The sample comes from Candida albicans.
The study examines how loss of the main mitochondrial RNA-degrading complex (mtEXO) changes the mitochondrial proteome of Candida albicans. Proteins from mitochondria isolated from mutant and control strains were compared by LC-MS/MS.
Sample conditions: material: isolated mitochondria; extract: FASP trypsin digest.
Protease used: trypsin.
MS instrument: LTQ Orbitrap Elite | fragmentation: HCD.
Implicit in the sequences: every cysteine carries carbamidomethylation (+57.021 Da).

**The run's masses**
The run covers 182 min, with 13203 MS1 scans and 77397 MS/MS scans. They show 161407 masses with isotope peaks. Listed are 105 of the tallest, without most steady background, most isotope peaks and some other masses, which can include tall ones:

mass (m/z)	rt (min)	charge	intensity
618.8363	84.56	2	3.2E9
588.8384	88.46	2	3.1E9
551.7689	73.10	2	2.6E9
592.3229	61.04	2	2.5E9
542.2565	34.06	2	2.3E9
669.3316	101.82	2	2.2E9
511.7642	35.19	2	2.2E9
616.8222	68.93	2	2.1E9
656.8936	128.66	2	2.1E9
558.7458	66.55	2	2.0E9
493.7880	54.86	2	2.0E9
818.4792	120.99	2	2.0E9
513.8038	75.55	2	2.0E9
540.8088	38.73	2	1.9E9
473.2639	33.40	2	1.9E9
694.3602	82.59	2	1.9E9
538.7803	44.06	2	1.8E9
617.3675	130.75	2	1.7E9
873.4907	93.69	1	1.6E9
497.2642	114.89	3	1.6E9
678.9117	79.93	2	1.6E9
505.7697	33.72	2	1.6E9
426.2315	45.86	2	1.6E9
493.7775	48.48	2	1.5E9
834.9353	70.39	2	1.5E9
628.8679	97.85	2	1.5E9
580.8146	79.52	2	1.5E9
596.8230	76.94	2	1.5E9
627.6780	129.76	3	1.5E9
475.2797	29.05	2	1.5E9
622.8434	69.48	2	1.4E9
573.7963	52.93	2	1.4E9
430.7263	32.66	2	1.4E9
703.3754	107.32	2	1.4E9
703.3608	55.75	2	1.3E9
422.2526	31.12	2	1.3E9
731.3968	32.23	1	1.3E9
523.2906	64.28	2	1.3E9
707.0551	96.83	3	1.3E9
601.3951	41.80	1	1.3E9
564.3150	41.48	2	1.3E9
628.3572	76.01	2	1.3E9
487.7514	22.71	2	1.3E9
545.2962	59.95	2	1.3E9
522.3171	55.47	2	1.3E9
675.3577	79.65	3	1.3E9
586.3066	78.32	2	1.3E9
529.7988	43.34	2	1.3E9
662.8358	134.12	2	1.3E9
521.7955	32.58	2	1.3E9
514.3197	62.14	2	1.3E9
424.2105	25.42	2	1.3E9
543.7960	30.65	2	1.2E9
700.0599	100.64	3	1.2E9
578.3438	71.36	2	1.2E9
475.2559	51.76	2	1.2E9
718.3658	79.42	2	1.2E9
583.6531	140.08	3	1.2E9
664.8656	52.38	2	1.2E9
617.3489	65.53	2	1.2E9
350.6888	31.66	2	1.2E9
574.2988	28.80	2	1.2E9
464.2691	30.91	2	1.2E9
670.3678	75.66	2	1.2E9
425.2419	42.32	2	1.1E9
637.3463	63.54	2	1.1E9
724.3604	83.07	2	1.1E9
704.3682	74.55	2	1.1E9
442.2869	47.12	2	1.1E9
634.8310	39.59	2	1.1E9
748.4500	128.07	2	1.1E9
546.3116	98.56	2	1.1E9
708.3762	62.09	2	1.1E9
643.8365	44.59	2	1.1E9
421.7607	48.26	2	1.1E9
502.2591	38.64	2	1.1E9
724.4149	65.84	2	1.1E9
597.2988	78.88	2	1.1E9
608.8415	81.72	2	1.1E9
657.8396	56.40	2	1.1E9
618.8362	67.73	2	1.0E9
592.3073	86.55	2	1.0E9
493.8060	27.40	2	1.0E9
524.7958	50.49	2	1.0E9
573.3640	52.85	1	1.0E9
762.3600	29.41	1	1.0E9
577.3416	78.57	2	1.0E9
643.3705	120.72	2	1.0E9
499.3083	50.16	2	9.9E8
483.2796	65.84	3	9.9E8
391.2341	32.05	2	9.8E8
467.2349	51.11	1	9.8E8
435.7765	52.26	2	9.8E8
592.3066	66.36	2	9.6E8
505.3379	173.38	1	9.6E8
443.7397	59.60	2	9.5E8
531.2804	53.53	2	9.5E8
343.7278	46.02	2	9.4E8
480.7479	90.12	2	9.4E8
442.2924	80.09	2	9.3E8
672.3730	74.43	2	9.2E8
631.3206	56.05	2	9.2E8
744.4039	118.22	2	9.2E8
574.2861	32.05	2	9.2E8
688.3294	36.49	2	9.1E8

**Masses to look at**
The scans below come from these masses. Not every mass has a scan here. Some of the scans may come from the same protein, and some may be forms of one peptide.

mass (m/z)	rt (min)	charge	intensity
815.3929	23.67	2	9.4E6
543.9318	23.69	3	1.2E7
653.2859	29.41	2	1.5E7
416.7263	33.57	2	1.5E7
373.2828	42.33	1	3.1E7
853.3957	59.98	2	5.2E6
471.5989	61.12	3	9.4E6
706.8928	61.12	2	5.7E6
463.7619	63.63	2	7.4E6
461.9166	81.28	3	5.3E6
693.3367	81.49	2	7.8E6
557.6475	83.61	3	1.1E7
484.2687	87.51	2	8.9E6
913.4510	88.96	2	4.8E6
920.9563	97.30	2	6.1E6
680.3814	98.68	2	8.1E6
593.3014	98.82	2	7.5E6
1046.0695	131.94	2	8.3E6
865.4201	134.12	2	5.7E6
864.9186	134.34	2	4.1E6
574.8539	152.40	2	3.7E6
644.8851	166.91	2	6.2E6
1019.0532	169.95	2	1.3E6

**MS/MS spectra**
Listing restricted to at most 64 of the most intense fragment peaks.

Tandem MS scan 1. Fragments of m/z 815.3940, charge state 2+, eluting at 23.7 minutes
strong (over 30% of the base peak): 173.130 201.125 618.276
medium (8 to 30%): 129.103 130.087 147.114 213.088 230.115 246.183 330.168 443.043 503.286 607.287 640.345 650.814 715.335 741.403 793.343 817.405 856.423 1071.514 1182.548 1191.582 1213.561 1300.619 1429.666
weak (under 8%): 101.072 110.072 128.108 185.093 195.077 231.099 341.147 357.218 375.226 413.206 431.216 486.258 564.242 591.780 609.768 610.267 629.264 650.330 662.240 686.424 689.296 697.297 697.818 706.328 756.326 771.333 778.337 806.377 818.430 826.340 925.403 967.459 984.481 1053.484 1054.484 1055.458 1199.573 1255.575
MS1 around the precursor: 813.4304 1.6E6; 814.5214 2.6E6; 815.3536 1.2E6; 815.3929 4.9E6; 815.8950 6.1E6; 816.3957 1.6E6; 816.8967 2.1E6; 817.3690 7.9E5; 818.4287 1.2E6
Peak identities:
  147.114 y1 +K
  246.183 y2 +V
  375.226 y3 +E
  503.286 y4 +Q
  640.345 y5 +H
  856.423 y7 +DT
  984.481 y8 +Q
  1071.514 y9 +S
  1199.573 y10 +Q
  1300.619 y11 +T
  650.814 y11++
  1429.666 y12 +E
  715.335 y12++
  201.125 b2 +SI
  330.168 b3 +E
  431.216 b4 +T
  129.103 y1-H2O
  130.087 y1-NH3
  357.218 y3-H2O
  486.258 y4-NH3
  967.459 y8-NH3
  1054.484 y9-NH3
  1182.548 y10-NH3
  591.780 y10-NH3++
  706.328 y12-H2O++
  413.206 b4-H2O
  173.130 a2
  213.088 int. ET-H2O
  230.115 int. TQ
  231.099 int. ET
  101.072 immonium Q
  110.072 immonium H
Rank 1: SIETQSQDTHQEVK
Chance of being right: 0.99

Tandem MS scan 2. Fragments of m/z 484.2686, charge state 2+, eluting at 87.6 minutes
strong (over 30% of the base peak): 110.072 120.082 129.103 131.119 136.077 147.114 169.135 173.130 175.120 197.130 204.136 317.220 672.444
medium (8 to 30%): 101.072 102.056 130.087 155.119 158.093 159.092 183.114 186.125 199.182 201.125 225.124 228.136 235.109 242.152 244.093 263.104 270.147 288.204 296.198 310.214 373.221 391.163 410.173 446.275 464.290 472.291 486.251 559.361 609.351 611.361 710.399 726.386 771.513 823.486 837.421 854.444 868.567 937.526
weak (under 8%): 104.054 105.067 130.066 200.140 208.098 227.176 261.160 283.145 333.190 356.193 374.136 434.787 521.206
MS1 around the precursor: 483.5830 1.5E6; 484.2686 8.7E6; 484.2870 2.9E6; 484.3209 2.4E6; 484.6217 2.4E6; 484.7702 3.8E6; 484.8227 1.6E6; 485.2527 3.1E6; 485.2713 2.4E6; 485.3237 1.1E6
Peak identities:
  147.114 y1 +K
  204.136 y2 +G
  317.220 y3 +L
  464.290 y4 +F
  611.361 y5 +F
  726.386 y6 +D
  854.444 y7 +Q
  242.152 b2 +IQ
  129.103 y1-H2O
  130.087 y1-NH3
  186.125 y2-H2O
  837.421 y7-NH3
  225.124 b2-NH3
  391.163 int. QDF
  410.173 int. DFF
  101.072 immonium Q
  120.082 immonium F
Rank 1: IQDFFLGK
Chance of being right: 0.99
Likely also present: VPVLLLSAR, 2+, precursor 484.32. Ions: y1 175.120, b2 197.130, b3 296.198, y3 333.190, y4 446.275, y5 559.361, y6 672.444, y7 771.513, y8 868.567

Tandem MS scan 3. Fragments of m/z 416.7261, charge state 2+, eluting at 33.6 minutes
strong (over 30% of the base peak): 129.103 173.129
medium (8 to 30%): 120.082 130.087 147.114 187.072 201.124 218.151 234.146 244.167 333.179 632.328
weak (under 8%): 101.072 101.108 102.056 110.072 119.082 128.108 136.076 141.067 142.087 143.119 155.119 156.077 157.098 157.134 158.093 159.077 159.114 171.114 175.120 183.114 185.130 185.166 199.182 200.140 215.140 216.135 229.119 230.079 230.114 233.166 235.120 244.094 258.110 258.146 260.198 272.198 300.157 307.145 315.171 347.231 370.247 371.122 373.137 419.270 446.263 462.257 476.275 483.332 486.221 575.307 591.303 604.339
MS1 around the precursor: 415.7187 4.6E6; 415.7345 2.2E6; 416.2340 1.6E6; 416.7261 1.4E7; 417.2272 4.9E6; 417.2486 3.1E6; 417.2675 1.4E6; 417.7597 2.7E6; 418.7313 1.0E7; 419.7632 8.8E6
Peak identities:
  147.114 y1 +K
  218.151 y2 +A
  333.179 y3 +D
  446.263 y4 +I
  575.307 y5 +E
  632.328 y6 +G
  201.124 b2 +SL
  258.146 b3 +G
  129.103 y1-H2O
  130.087 y1-NH3
  200.140 y2-H2O
  315.171 y3-H2O
  183.114 b2-H2O
  173.129 a2
  143.119 int. LG-CO
  159.077 int. GE-CO
  171.114 int. LG
  187.072 int. GE
  229.119 int. ID
  300.157 int. LGE
  101.108 immonium K
  102.056 immonium E
Rank 1: SLGEIDAK
Chance of being right: 0.99

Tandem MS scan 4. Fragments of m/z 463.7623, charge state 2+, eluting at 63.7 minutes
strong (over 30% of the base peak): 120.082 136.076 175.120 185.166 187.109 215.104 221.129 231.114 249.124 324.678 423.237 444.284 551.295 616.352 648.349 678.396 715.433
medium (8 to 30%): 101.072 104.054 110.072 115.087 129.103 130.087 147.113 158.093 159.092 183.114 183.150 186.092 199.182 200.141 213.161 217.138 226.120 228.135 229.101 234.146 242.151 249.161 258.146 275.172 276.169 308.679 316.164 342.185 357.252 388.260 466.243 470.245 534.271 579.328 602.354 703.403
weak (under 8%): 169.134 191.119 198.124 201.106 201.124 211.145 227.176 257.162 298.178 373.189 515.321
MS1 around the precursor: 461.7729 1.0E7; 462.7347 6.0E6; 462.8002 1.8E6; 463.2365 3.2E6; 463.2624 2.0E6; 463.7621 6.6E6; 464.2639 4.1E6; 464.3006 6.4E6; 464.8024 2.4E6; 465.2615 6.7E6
Peak identities:
  175.120 y1 +R
  466.243 y3 +QY
  579.328 y4 +I
  678.396 y5 +V
  249.124 b2 +TF
  158.093 y1-NH3
  231.114 b2-H2O
  221.129 a2
  101.072 immonium Q
  120.082 immonium F
  136.076 immonium Y
Rank 1: TFVIQYR
Chance of being right: 0.99

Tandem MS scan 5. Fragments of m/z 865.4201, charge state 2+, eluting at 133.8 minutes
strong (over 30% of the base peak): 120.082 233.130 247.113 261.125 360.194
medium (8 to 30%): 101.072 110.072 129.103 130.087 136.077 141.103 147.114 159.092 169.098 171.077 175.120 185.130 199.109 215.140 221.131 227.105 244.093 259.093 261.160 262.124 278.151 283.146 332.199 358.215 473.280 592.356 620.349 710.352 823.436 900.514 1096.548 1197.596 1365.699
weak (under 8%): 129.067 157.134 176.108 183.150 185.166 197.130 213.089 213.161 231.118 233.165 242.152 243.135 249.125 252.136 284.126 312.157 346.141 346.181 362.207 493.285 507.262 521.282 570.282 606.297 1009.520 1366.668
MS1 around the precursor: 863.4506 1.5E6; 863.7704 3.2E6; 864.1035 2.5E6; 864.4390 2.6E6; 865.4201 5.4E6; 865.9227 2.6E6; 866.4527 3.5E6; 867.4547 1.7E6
Peak identities:
  147.114 y1 +K
  362.207 y3 +SQ
  710.352 y6 +SNF
  823.436 y7 +L
  1009.520 y8 +W
  1096.548 y9 +S
  1197.596 y10 +T
  1365.699 y12 +PA
  249.125 b2 +FT
  129.103 y1-H2O
  130.087 y1-NH3
  606.297 y5-NH3
  231.118 b2-H2O
  346.141 b3-H2O
  221.131 a2
  284.126 int. DPA
  101.072 immonium Q
  120.082 immonium F
  159.092 immonium W
Rank 1: FTDPATSWLSNFSQK isolated at M+1
Chance of being right: 0.99

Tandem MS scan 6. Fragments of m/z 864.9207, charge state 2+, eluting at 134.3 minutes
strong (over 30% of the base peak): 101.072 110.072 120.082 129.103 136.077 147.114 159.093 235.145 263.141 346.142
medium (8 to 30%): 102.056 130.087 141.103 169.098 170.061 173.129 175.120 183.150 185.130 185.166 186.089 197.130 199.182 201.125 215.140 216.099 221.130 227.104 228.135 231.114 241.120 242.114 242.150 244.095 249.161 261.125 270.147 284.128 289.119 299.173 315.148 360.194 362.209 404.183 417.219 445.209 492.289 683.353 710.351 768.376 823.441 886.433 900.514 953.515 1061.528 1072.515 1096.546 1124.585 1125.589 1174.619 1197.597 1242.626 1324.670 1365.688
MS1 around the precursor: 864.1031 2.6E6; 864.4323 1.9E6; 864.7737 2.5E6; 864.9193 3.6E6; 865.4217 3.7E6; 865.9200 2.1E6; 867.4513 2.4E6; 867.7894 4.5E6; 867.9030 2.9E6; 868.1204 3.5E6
Peak identities:
  147.114 y1 +K
  362.209 y3 +SQ
  710.351 y6 +SNF
  823.441 y7 +L
  1096.546 y9 +SW
  1197.597 y10 +T
  1365.688 y12 +PA
  683.353 y12++
  129.103 y1-H2O
  130.087 y1-NH3
  231.114 b2-H2O
  346.142 b3-H2O
  221.130 a2
  270.147 int. PAT
  284.128 int. DPA
  101.072 immonium Q
  120.082 immonium F
  159.093 immonium W
Rank 1: FTDPATSWLSNFSQK
Chance of being right: 0.99

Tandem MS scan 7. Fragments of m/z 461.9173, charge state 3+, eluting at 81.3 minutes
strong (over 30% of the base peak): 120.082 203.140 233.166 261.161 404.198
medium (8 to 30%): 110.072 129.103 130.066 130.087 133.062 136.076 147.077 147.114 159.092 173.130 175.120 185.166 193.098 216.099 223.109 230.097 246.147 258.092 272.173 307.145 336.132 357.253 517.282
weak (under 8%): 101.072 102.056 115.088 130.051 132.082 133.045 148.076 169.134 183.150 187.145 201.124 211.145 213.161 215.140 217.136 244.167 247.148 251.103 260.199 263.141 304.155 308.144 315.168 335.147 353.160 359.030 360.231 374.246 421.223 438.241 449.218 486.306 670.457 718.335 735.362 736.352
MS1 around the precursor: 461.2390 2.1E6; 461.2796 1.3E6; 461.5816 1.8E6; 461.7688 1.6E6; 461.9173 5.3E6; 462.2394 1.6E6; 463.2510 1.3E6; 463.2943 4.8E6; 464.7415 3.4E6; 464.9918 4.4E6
Peak identities:
  147.114 y1 +K
  307.145 y2 +C
  404.198 y3 +P
  517.282 y4 +L
  216.099 b2 +QS
  353.160 b3 +H
  129.103 y1-H2O
  130.087 y1-NH3
  335.147 b3-H2O
  336.132 b3-NH3
  449.218 b4-NH3
  735.362 b6-H2O
  736.352 b6-NH3
  101.072 a1
  110.072 immonium H
  133.045 immonium C(cam)
  159.092 immonium W
Rank 1: QSHLWTILPCK isolated at M+1
Chance of being right: 0.99

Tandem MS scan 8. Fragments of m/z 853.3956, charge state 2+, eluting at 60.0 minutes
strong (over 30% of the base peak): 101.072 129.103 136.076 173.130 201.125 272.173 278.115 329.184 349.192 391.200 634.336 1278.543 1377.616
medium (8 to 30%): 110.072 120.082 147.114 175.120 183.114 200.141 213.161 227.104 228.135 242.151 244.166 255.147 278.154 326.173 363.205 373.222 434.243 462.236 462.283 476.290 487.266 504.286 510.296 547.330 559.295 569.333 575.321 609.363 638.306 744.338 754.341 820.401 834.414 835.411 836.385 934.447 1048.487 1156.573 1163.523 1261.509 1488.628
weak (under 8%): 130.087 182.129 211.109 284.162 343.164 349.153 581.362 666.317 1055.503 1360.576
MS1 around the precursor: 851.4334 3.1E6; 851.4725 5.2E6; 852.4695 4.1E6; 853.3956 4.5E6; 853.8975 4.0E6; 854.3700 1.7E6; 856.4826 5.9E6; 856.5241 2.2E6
Peak identities:
  175.120 y1 +R
  272.173 y2 +P
  373.222 y3 +T
  487.266 y4 +N
  634.336 y5 +F
  820.401 y7 +GE
  934.447 y8 +N
  1048.487 y9 +N
  1163.523 y10 +D
  1278.543 y11 +D
  1377.616 y12 +V
  201.125 b2 +SL
  329.184 b3 +Q
  255.147 y2-NH3
  1261.509 y11-NH3
  1360.576 y12-NH3
  744.338 y13-H2O++
  183.114 b2-H2O
  754.341 b7-H2O
  173.130 a2
  200.141 int. QV-CO
  228.135 int. QV
  242.151 int. LQ
  343.164 int. QVD
  101.072 immonium Q
  120.082 immonium F
Rank 1: SLQVDDNNGEFNTPR
Chance of being right: 0.99

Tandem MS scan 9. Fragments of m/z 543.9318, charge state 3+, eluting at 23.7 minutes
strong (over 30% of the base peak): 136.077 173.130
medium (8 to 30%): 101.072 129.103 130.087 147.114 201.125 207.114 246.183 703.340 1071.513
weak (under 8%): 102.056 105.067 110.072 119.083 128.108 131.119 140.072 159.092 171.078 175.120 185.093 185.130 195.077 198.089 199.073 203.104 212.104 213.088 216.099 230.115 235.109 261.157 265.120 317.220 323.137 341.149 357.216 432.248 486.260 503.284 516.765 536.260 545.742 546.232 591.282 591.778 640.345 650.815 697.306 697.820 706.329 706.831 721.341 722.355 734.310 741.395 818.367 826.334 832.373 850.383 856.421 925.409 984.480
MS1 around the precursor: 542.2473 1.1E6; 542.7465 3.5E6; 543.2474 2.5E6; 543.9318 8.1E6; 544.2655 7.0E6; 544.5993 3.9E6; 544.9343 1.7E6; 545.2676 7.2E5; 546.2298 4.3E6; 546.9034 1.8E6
Same neutral mass as scan 1, at another charge and at about the same time. The peaks in common include that scan's y1, y2, y4, y5, y7, y8, y9 and y11++.
Peak identities:
  147.114 y1 +K
  246.183 y2 +V
  503.284 y4 +QE
  640.345 y5 +H
  741.395 y6 +T
  856.421 y7 +D
  984.480 y8 +Q
  1071.513 y9 +S
  536.260 y9++
  650.815 y11++ +TQ
  201.125 b2 +SI
  129.103 y1-H2O
  130.087 y1-NH3
  357.216 y3-H2O
  486.260 y4-NH3
  591.282 y10-H2O++
  591.778 y10-NH3++
  706.329 y12-H2O++
  173.130 a2
  198.089 int. QS-H2O
  212.104 int. TQ-H2O
  216.099 int. QS
  230.115 int. TQ
  101.072 immonium Q
  102.056 immonium E
  110.072 immonium H
  706.831 y12-H2O++ iso1
Rank 1: SIETQSQDTHQEVK
Chance of being right: 0.99

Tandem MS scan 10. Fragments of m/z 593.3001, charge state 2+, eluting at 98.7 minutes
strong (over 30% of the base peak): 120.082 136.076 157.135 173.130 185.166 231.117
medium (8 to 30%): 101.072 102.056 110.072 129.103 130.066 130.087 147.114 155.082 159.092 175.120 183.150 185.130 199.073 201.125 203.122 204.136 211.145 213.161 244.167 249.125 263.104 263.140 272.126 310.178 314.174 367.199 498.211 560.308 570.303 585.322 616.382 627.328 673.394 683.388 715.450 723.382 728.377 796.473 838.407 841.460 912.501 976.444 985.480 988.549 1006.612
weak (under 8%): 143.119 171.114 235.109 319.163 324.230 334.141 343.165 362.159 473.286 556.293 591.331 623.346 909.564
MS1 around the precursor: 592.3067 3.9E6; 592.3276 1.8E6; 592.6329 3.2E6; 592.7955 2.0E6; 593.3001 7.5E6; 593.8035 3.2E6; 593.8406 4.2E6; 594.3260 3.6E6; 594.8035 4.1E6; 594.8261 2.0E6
Peak identities:
  175.120 y1 +R
  473.286 y4 +ANL
  723.382 y6 +SY
  838.407 y7 +D
  985.480 y8 +F
  201.125 b2 +SI
  173.130 a2
  120.082 immonium F
  136.076 immonium Y
Rank 1: SIFDSYANLR
Chance of being right: 0.98
Likely also present: GDVALTAAYFR, 2+, precursor 592.31. Ions: b3 272.126, b4 343.165, y4 556.293, y5 627.328, y6 728.377, y7 841.460, y8 912.501

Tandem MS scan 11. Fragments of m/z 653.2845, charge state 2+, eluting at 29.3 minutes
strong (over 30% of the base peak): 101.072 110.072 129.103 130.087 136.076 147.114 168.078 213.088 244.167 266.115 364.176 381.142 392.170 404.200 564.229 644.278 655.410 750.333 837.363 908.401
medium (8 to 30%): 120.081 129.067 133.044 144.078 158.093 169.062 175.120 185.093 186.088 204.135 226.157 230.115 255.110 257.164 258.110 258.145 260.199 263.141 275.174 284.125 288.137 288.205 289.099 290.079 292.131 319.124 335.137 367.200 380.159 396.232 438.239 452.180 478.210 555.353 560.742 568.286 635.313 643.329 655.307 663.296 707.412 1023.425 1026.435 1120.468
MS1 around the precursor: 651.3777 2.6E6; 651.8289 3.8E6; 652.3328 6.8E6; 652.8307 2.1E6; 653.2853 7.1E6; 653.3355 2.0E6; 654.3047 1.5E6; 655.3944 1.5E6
Peak identities:
  147.114 y1 +K
  244.167 y2 +P
  404.200 y3 +C
  564.229 y4 +C
  663.296 y5 +V
  750.333 y6 +S
  837.363 y7 +S
  908.401 y8 +A
  1023.425 y9 +D
  1120.468 y10 +P
  560.742 y10++
  186.088 b2 +QG
  129.103 y1-H2O
  130.087 y1-NH3
  226.157 y2-H2O
  168.078 b2-H2O
  169.062 b2-NH3
  266.115 b3-NH3
  380.159 b4-H2O
  381.142 b4-NH3
  452.180 b5-NH3
  101.072 a1
  158.093 a2
  644.278 precursor-H2O++
  185.093 int. PD-CO
  213.088 int. PD
  284.125 int. PDA
  133.044 immonium C(cam)
Rank 1: QGPDASSVCCPK
Chance of being right: 0.99

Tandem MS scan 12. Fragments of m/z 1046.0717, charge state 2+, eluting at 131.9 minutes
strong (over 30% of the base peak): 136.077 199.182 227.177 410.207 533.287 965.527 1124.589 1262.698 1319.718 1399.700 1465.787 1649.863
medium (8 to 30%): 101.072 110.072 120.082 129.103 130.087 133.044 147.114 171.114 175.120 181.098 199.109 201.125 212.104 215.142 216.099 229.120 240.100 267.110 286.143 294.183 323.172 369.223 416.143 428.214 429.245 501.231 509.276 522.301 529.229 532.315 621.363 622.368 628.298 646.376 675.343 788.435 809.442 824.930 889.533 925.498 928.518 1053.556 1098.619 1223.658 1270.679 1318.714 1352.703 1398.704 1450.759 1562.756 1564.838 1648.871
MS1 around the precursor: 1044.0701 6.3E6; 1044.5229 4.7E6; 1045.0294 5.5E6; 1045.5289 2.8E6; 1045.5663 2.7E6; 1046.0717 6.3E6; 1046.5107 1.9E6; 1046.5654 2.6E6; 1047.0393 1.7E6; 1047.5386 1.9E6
Peak identities:
  175.120 y1 +R
  533.287 y4 +PNF
  646.376 y5 +I
  809.442 y6 +Y
  965.527 y8 +GV
  1262.698 y11 +PTV
  1319.718 y12 +G
  1450.759 y13 +M
  1648.871 y15 +PT
  824.930 y15++
  227.177 b2 +LI
  522.301 b5-NH3
  199.182 a2
  171.114 int. PT-CO
  181.098 int. PT-H2O
  199.109 int. PT
  201.125 int. TV
  212.104 int. NP
  215.142 int. IT
  216.099 int. TN
  120.082 immonium F
  136.077 immonium Y
  1649.863 y15 iso1
Rank 1: LITNPTMGPTVGVYIPNFR isolated at M+1
Chance of being right: 0.99

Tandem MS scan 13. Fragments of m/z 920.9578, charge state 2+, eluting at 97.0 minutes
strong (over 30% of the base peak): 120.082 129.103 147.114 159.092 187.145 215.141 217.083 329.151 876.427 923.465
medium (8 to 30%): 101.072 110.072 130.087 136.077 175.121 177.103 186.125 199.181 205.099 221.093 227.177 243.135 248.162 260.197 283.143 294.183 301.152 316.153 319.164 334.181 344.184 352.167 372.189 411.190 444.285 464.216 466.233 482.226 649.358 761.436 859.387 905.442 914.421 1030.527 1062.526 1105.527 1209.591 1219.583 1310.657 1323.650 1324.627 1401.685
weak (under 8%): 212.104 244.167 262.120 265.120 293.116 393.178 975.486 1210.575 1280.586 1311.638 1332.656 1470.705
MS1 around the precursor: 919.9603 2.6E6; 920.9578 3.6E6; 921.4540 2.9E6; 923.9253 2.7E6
Peak identities:
  147.114 y1 +K
  248.162 y2 +T
  761.436 y7
  1105.527 y10 +NDD
  1219.583 y11 +N
  1332.656 y12 +L
  215.141 b2 +TI
  344.184 b3 +E
  129.103 y1-H2O
  130.087 y1-NH3
  187.145 a2
  136.077 immonium Y
Rank 1: TIEYLNNDDGLTEITK isolated at M+2
Chance of being right: 0.99

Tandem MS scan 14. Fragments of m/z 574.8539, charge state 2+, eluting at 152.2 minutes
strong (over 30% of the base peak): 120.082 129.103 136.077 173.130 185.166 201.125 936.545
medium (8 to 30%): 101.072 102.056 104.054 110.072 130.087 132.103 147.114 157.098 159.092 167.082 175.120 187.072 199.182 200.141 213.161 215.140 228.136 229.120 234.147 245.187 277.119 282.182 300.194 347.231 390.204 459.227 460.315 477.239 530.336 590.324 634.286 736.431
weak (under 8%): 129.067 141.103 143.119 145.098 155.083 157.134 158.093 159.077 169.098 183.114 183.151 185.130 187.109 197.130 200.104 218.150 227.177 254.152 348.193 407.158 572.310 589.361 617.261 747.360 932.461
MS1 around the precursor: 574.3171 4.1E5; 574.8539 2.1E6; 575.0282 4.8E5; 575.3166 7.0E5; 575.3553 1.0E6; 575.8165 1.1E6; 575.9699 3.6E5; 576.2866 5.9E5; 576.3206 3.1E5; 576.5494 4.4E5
Peak identities:
  147.114 y1 +K
  234.147 y2 +S
  347.231 y3 +L
  460.315 y4 +I
  589.361 y5 +E
  736.431 y6 +F
  936.545 y8 +SI
  213.161 b2 +IV
  300.194 b3 +S
  129.103 y1-H2O
  130.087 y1-NH3
  282.182 b3-H2O
  185.166 a2
  348.193 int. SIF
  390.204 int. IFE
  477.239 int. SIFE
  102.056 immonium E
  120.082 immonium F
Rank 1: IVSIFEILSK
Chance of being right: 0.99

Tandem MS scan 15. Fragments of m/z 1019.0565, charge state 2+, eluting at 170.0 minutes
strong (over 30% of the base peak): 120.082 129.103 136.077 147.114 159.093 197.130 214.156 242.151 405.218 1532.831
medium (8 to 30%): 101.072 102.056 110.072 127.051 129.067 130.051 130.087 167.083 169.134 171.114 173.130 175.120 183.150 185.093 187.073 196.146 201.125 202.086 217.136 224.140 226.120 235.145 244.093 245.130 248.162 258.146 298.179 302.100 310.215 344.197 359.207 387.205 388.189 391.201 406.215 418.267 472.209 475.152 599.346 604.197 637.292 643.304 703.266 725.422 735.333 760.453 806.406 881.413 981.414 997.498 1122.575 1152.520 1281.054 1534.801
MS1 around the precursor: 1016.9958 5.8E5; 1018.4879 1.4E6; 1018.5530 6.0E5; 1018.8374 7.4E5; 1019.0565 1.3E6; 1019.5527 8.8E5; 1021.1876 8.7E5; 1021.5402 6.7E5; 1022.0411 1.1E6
Peak identities:
  147.114 y1 +K
  881.413 y7
  1122.575 y9 +QI
  1532.831 y13
  242.151 b2 +QI
  405.218 b3 +Y
  129.103 y1-H2O
  130.087 y1-NH3
  224.140 b2-H2O
  387.205 b3-H2O
  388.189 b3-NH3
  101.072 a1
  214.156 a2
  167.083 int. PS-H2O
  169.134 int. VP-CO
  173.130 int. SL-CO
  185.093 int. PS
  197.130 int. VP
  201.125 int. SL
  202.086 int. SN
  244.093 int. NE
  298.179 int. PSL
  102.056 immonium E
  120.082 immonium F
  136.077 immonium Y
  159.093 immonium W
Rank 1: QIYVPSLLQISNEAFWK isolated at M+1
Chance of being right: 0.65

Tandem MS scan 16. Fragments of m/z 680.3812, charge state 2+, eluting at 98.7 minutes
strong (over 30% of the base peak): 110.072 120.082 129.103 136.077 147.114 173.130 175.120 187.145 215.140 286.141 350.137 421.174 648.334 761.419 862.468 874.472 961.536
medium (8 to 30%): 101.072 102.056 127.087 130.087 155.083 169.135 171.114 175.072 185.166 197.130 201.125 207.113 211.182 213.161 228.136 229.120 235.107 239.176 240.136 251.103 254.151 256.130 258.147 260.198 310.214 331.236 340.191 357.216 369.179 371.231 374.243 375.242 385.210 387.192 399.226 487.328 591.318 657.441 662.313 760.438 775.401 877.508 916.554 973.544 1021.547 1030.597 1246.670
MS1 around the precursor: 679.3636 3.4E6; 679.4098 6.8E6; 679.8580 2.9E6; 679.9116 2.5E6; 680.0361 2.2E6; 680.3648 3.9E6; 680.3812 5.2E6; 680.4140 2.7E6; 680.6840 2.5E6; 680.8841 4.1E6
Peak identities:
  175.120 y1 +R
  375.242 y3 +SL
  591.318 y5 +SE
  648.334 y6 +G
  761.419 y7 +L
  862.468 y8 +T
  961.536 y9 +V
  1246.670 y12 +GDL
  171.114 b2 +IG
  286.141 b3 +D
  399.226 b4 +L
  258.147 a3
  371.231 a4
  385.210 int. GDLV
  387.192 int. LGSE
  102.056 immonium E
Rank 1: IGDLVTLGSESLR
Chance of being right: 0.99
Likely also present: LTINSTAGIINIK, 2+, precursor 679.41. Ions: y1 147.114, b2 215.140, y2 260.198, y3 374.243, y4 487.328, y9 916.554, y10 1030.597

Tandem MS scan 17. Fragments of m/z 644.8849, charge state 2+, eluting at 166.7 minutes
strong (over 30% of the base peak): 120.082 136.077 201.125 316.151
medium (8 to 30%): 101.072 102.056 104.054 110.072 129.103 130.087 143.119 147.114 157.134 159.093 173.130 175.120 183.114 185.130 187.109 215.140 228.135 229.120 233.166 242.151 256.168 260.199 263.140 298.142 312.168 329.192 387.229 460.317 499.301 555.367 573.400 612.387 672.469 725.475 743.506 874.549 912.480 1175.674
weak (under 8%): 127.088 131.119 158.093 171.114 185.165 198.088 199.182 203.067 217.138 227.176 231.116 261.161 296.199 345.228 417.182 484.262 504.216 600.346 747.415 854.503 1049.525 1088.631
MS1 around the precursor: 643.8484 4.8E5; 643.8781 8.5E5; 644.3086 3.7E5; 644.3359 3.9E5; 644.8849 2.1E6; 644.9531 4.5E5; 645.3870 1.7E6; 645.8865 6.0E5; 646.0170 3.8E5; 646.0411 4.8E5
Peak identities:
  147.114 y1 +K
  260.199 y2 +L
  460.317 y4 +SL
  573.400 y5 +L
  672.469 y6 +V
  743.506 y7 +A
  874.549 y8 +M
  1175.674 y11 +SDV
  201.125 b2 +IS
  316.151 b3 +D
  129.103 y1-H2O
  130.087 y1-NH3
  183.114 b2-H2O
  298.142 b3-H2O
  173.130 a2
  417.182 int. DVMA
  104.054 immonium M
Rank 1: ISDVMAVLSLLK
Chance of being right: 0.99

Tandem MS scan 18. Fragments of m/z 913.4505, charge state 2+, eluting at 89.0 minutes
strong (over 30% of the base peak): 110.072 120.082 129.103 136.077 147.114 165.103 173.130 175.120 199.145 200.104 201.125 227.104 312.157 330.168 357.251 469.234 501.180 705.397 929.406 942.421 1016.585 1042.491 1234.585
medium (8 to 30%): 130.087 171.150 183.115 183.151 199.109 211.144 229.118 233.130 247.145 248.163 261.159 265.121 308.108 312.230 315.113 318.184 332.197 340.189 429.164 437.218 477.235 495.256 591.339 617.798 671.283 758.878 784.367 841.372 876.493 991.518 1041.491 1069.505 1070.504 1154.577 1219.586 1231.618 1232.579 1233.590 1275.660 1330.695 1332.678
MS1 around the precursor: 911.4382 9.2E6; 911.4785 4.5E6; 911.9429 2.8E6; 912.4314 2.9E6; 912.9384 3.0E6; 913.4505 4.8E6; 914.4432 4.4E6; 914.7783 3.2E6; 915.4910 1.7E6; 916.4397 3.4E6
Peak identities:
  147.114 y1 +K
  248.163 y2 +T
  591.339 y5 +TEI
  1219.586 y11
  1332.678 y12 +L
  201.125 b2 +TV
  330.168 b3 +E
  129.103 y1-H2O
  130.087 y1-NH3
  183.115 b2-H2O
  312.157 b3-H2O
  173.130 a2
  136.077 immonium Y
Rank 1: TVEYLNNDDGLTEITK isolated at M+1
Chance of being right: 0.90

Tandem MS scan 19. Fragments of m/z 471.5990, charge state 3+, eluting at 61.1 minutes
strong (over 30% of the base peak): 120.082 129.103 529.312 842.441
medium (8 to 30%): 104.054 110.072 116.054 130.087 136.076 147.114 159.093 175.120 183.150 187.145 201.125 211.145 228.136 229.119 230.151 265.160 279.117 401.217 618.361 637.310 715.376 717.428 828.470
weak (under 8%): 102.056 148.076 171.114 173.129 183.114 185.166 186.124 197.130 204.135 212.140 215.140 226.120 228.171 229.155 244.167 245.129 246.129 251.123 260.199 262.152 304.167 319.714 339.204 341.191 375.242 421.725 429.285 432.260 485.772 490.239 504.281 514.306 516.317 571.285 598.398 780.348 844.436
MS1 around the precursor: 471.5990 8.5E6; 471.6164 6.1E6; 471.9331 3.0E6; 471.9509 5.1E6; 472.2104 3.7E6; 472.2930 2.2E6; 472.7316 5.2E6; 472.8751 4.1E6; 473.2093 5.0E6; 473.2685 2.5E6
Peak identities:
  175.120 y1 +R
  516.317 y4 +ELV
  842.441 y7 +PND
  421.725 y7++
  485.772 y8++ +K
  229.119 b2 +ID
  201.125 a2
  102.056 immonium E
Rank 1: IDITKPNDELVR
Chance of being right: 0.90

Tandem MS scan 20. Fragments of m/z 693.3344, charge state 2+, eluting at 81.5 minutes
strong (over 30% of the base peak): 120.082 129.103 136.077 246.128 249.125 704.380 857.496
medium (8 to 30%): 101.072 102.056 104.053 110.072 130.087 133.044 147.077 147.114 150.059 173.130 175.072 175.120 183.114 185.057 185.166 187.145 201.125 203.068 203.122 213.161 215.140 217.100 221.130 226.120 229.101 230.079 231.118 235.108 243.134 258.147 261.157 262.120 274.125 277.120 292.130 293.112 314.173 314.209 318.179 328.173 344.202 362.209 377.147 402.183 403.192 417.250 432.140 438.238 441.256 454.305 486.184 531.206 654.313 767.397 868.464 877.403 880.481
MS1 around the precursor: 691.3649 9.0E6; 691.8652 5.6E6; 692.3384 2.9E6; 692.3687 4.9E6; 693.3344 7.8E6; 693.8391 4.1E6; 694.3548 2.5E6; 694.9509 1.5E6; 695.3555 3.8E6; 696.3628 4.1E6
Peak identities:
  147.114 y1 +K
  438.238 y3 +YQ
  654.313 y5 +SE
  767.397 y6 +L
  880.481 y7 +L
  262.120 b2 +FN
  377.147 b3 +D
  129.103 y1-H2O
  130.087 y1-NH3
  258.147 y2-NH3
  314.209 int. LLS
  101.072 immonium Q
  102.056 immonium E
  120.082 immonium F
  136.077 immonium Y
Rank 1: FNDELLSEYQK
Chance of being right: 0.99

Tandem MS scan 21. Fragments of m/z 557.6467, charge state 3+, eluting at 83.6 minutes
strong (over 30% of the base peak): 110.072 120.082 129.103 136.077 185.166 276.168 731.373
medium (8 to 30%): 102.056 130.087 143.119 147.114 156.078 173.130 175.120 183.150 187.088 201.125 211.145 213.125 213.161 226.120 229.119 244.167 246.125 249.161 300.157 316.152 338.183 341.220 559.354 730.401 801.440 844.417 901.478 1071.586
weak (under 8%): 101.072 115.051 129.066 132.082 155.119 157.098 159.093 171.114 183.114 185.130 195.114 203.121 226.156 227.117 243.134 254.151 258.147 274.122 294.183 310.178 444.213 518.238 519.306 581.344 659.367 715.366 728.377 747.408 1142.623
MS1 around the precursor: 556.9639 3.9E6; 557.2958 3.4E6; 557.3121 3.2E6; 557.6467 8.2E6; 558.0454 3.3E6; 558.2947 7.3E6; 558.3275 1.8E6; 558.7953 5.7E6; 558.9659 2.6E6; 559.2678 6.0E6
Peak identities:
  175.120 y1 +R
  276.168 y2 +T
  731.373 y6
  901.478 y8 +GI
  1071.586 y10 +GL
  1142.623 y11 +A
  213.161 b2 +LV
  185.166 a2
  300.157 int. DIA
  316.152 int. SDI
  341.220 int. GLGI
Rank 1: LVSDIAGLGIPDKDTR isolated at M+1
Chance of being right: 0.90

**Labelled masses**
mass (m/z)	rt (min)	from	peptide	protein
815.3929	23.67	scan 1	SIETQSQDTHQEVK	RNB domain family protein (A0A8H6BTI7)
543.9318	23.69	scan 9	SIETQSQDTHQEVK	RNB domain family protein (A0A8H6BTI7)
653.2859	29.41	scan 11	QGPDASSVCCPK	Cx9C motif-containing protein 4, mitochondrial (A0A1D8PHE3)
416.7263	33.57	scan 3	SLGEIDAK	Cx9C motif-containing protein 4, mitochondrial (A0A1D8PHE3)
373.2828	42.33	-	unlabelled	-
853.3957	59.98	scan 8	SLQVDDNNGEFNTPR	RNB domain family protein (A0A8H6BTI7)
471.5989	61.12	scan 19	IDITKPNDELVR	RNB domain family protein (A0A8H6BTI7)
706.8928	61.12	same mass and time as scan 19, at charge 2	IDITKPNDELVR	RNB domain family protein (A0A8H6BTI7)
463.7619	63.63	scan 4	TFVIQYR	RNB domain family protein (A0A8H6BTI7)
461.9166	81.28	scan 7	QSHLWTILPCK isolated at M+1	RNB domain family protein (A0A8H6BTI7)
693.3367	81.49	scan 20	FNDELLSEYQK	RNB domain family protein (A0A8H6BTI7)
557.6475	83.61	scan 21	LVSDIAGLGIPDKDTR isolated at M+1	RNB domain family protein (A0A8H6BTI7)
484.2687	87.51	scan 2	IQDFFLGK	a variant or close relative of RNB domain family protein (A0A8H6BTI7)
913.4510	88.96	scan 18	TVEYLNNDDGLTEITK isolated at M+1	a variant or close relative of RNB domain family protein (A0A8H6BTI7)
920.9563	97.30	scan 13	TIEYLNNDDGLTEITK isolated at M+2	RNB domain family protein (A0A8H6BTI7)
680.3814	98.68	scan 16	IGDLVTLGSESLR	RNB domain family protein (A0A8H6BTI7)
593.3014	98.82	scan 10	SIFDSYANLR	RNB domain family protein (A0A8H6BTI7)
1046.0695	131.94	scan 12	LITNPTMGPTVGVYIPNFR isolated at M+1	RNB domain family protein (A0A8H6BTI7)
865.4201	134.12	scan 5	FTDPATSWLSNFSQK isolated at M+1	RNB domain family protein (A0A8H6BTI7)
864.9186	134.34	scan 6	FTDPATSWLSNFSQK	RNB domain family protein (A0A8H6BTI7)
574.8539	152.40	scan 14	IVSIFEILSK	RNB domain family protein (A0A8H6BTI7)
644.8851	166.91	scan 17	ISDVMAVLSLLK	RNB domain family protein (A0A8H6BTI7)
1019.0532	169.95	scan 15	QIYVPSLLQISNEAFWK isolated at M+1 (uncertain)	RNB domain family protein (A0A8H6BTI7), if the peptide is right

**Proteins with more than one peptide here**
- Scans 1, 2, 4, 5, 6, 7, 8, 9, 10, 12, 13, 14, 16, 17, 18, 19, 20 and 21: 16 peptides of RNB domain family protein (FOB64_005419, A0A8H6BTI7) or of its close relatives. Scan 15 may belong here too.
- Scans 3 and 11: 2 peptides of Cx9C motif-containing protein 4, mitochondrial (CAALFM_C205480CA, A0A1D8PHE3). These scans cover residues 47-58 and 70-77 of its 84 residues.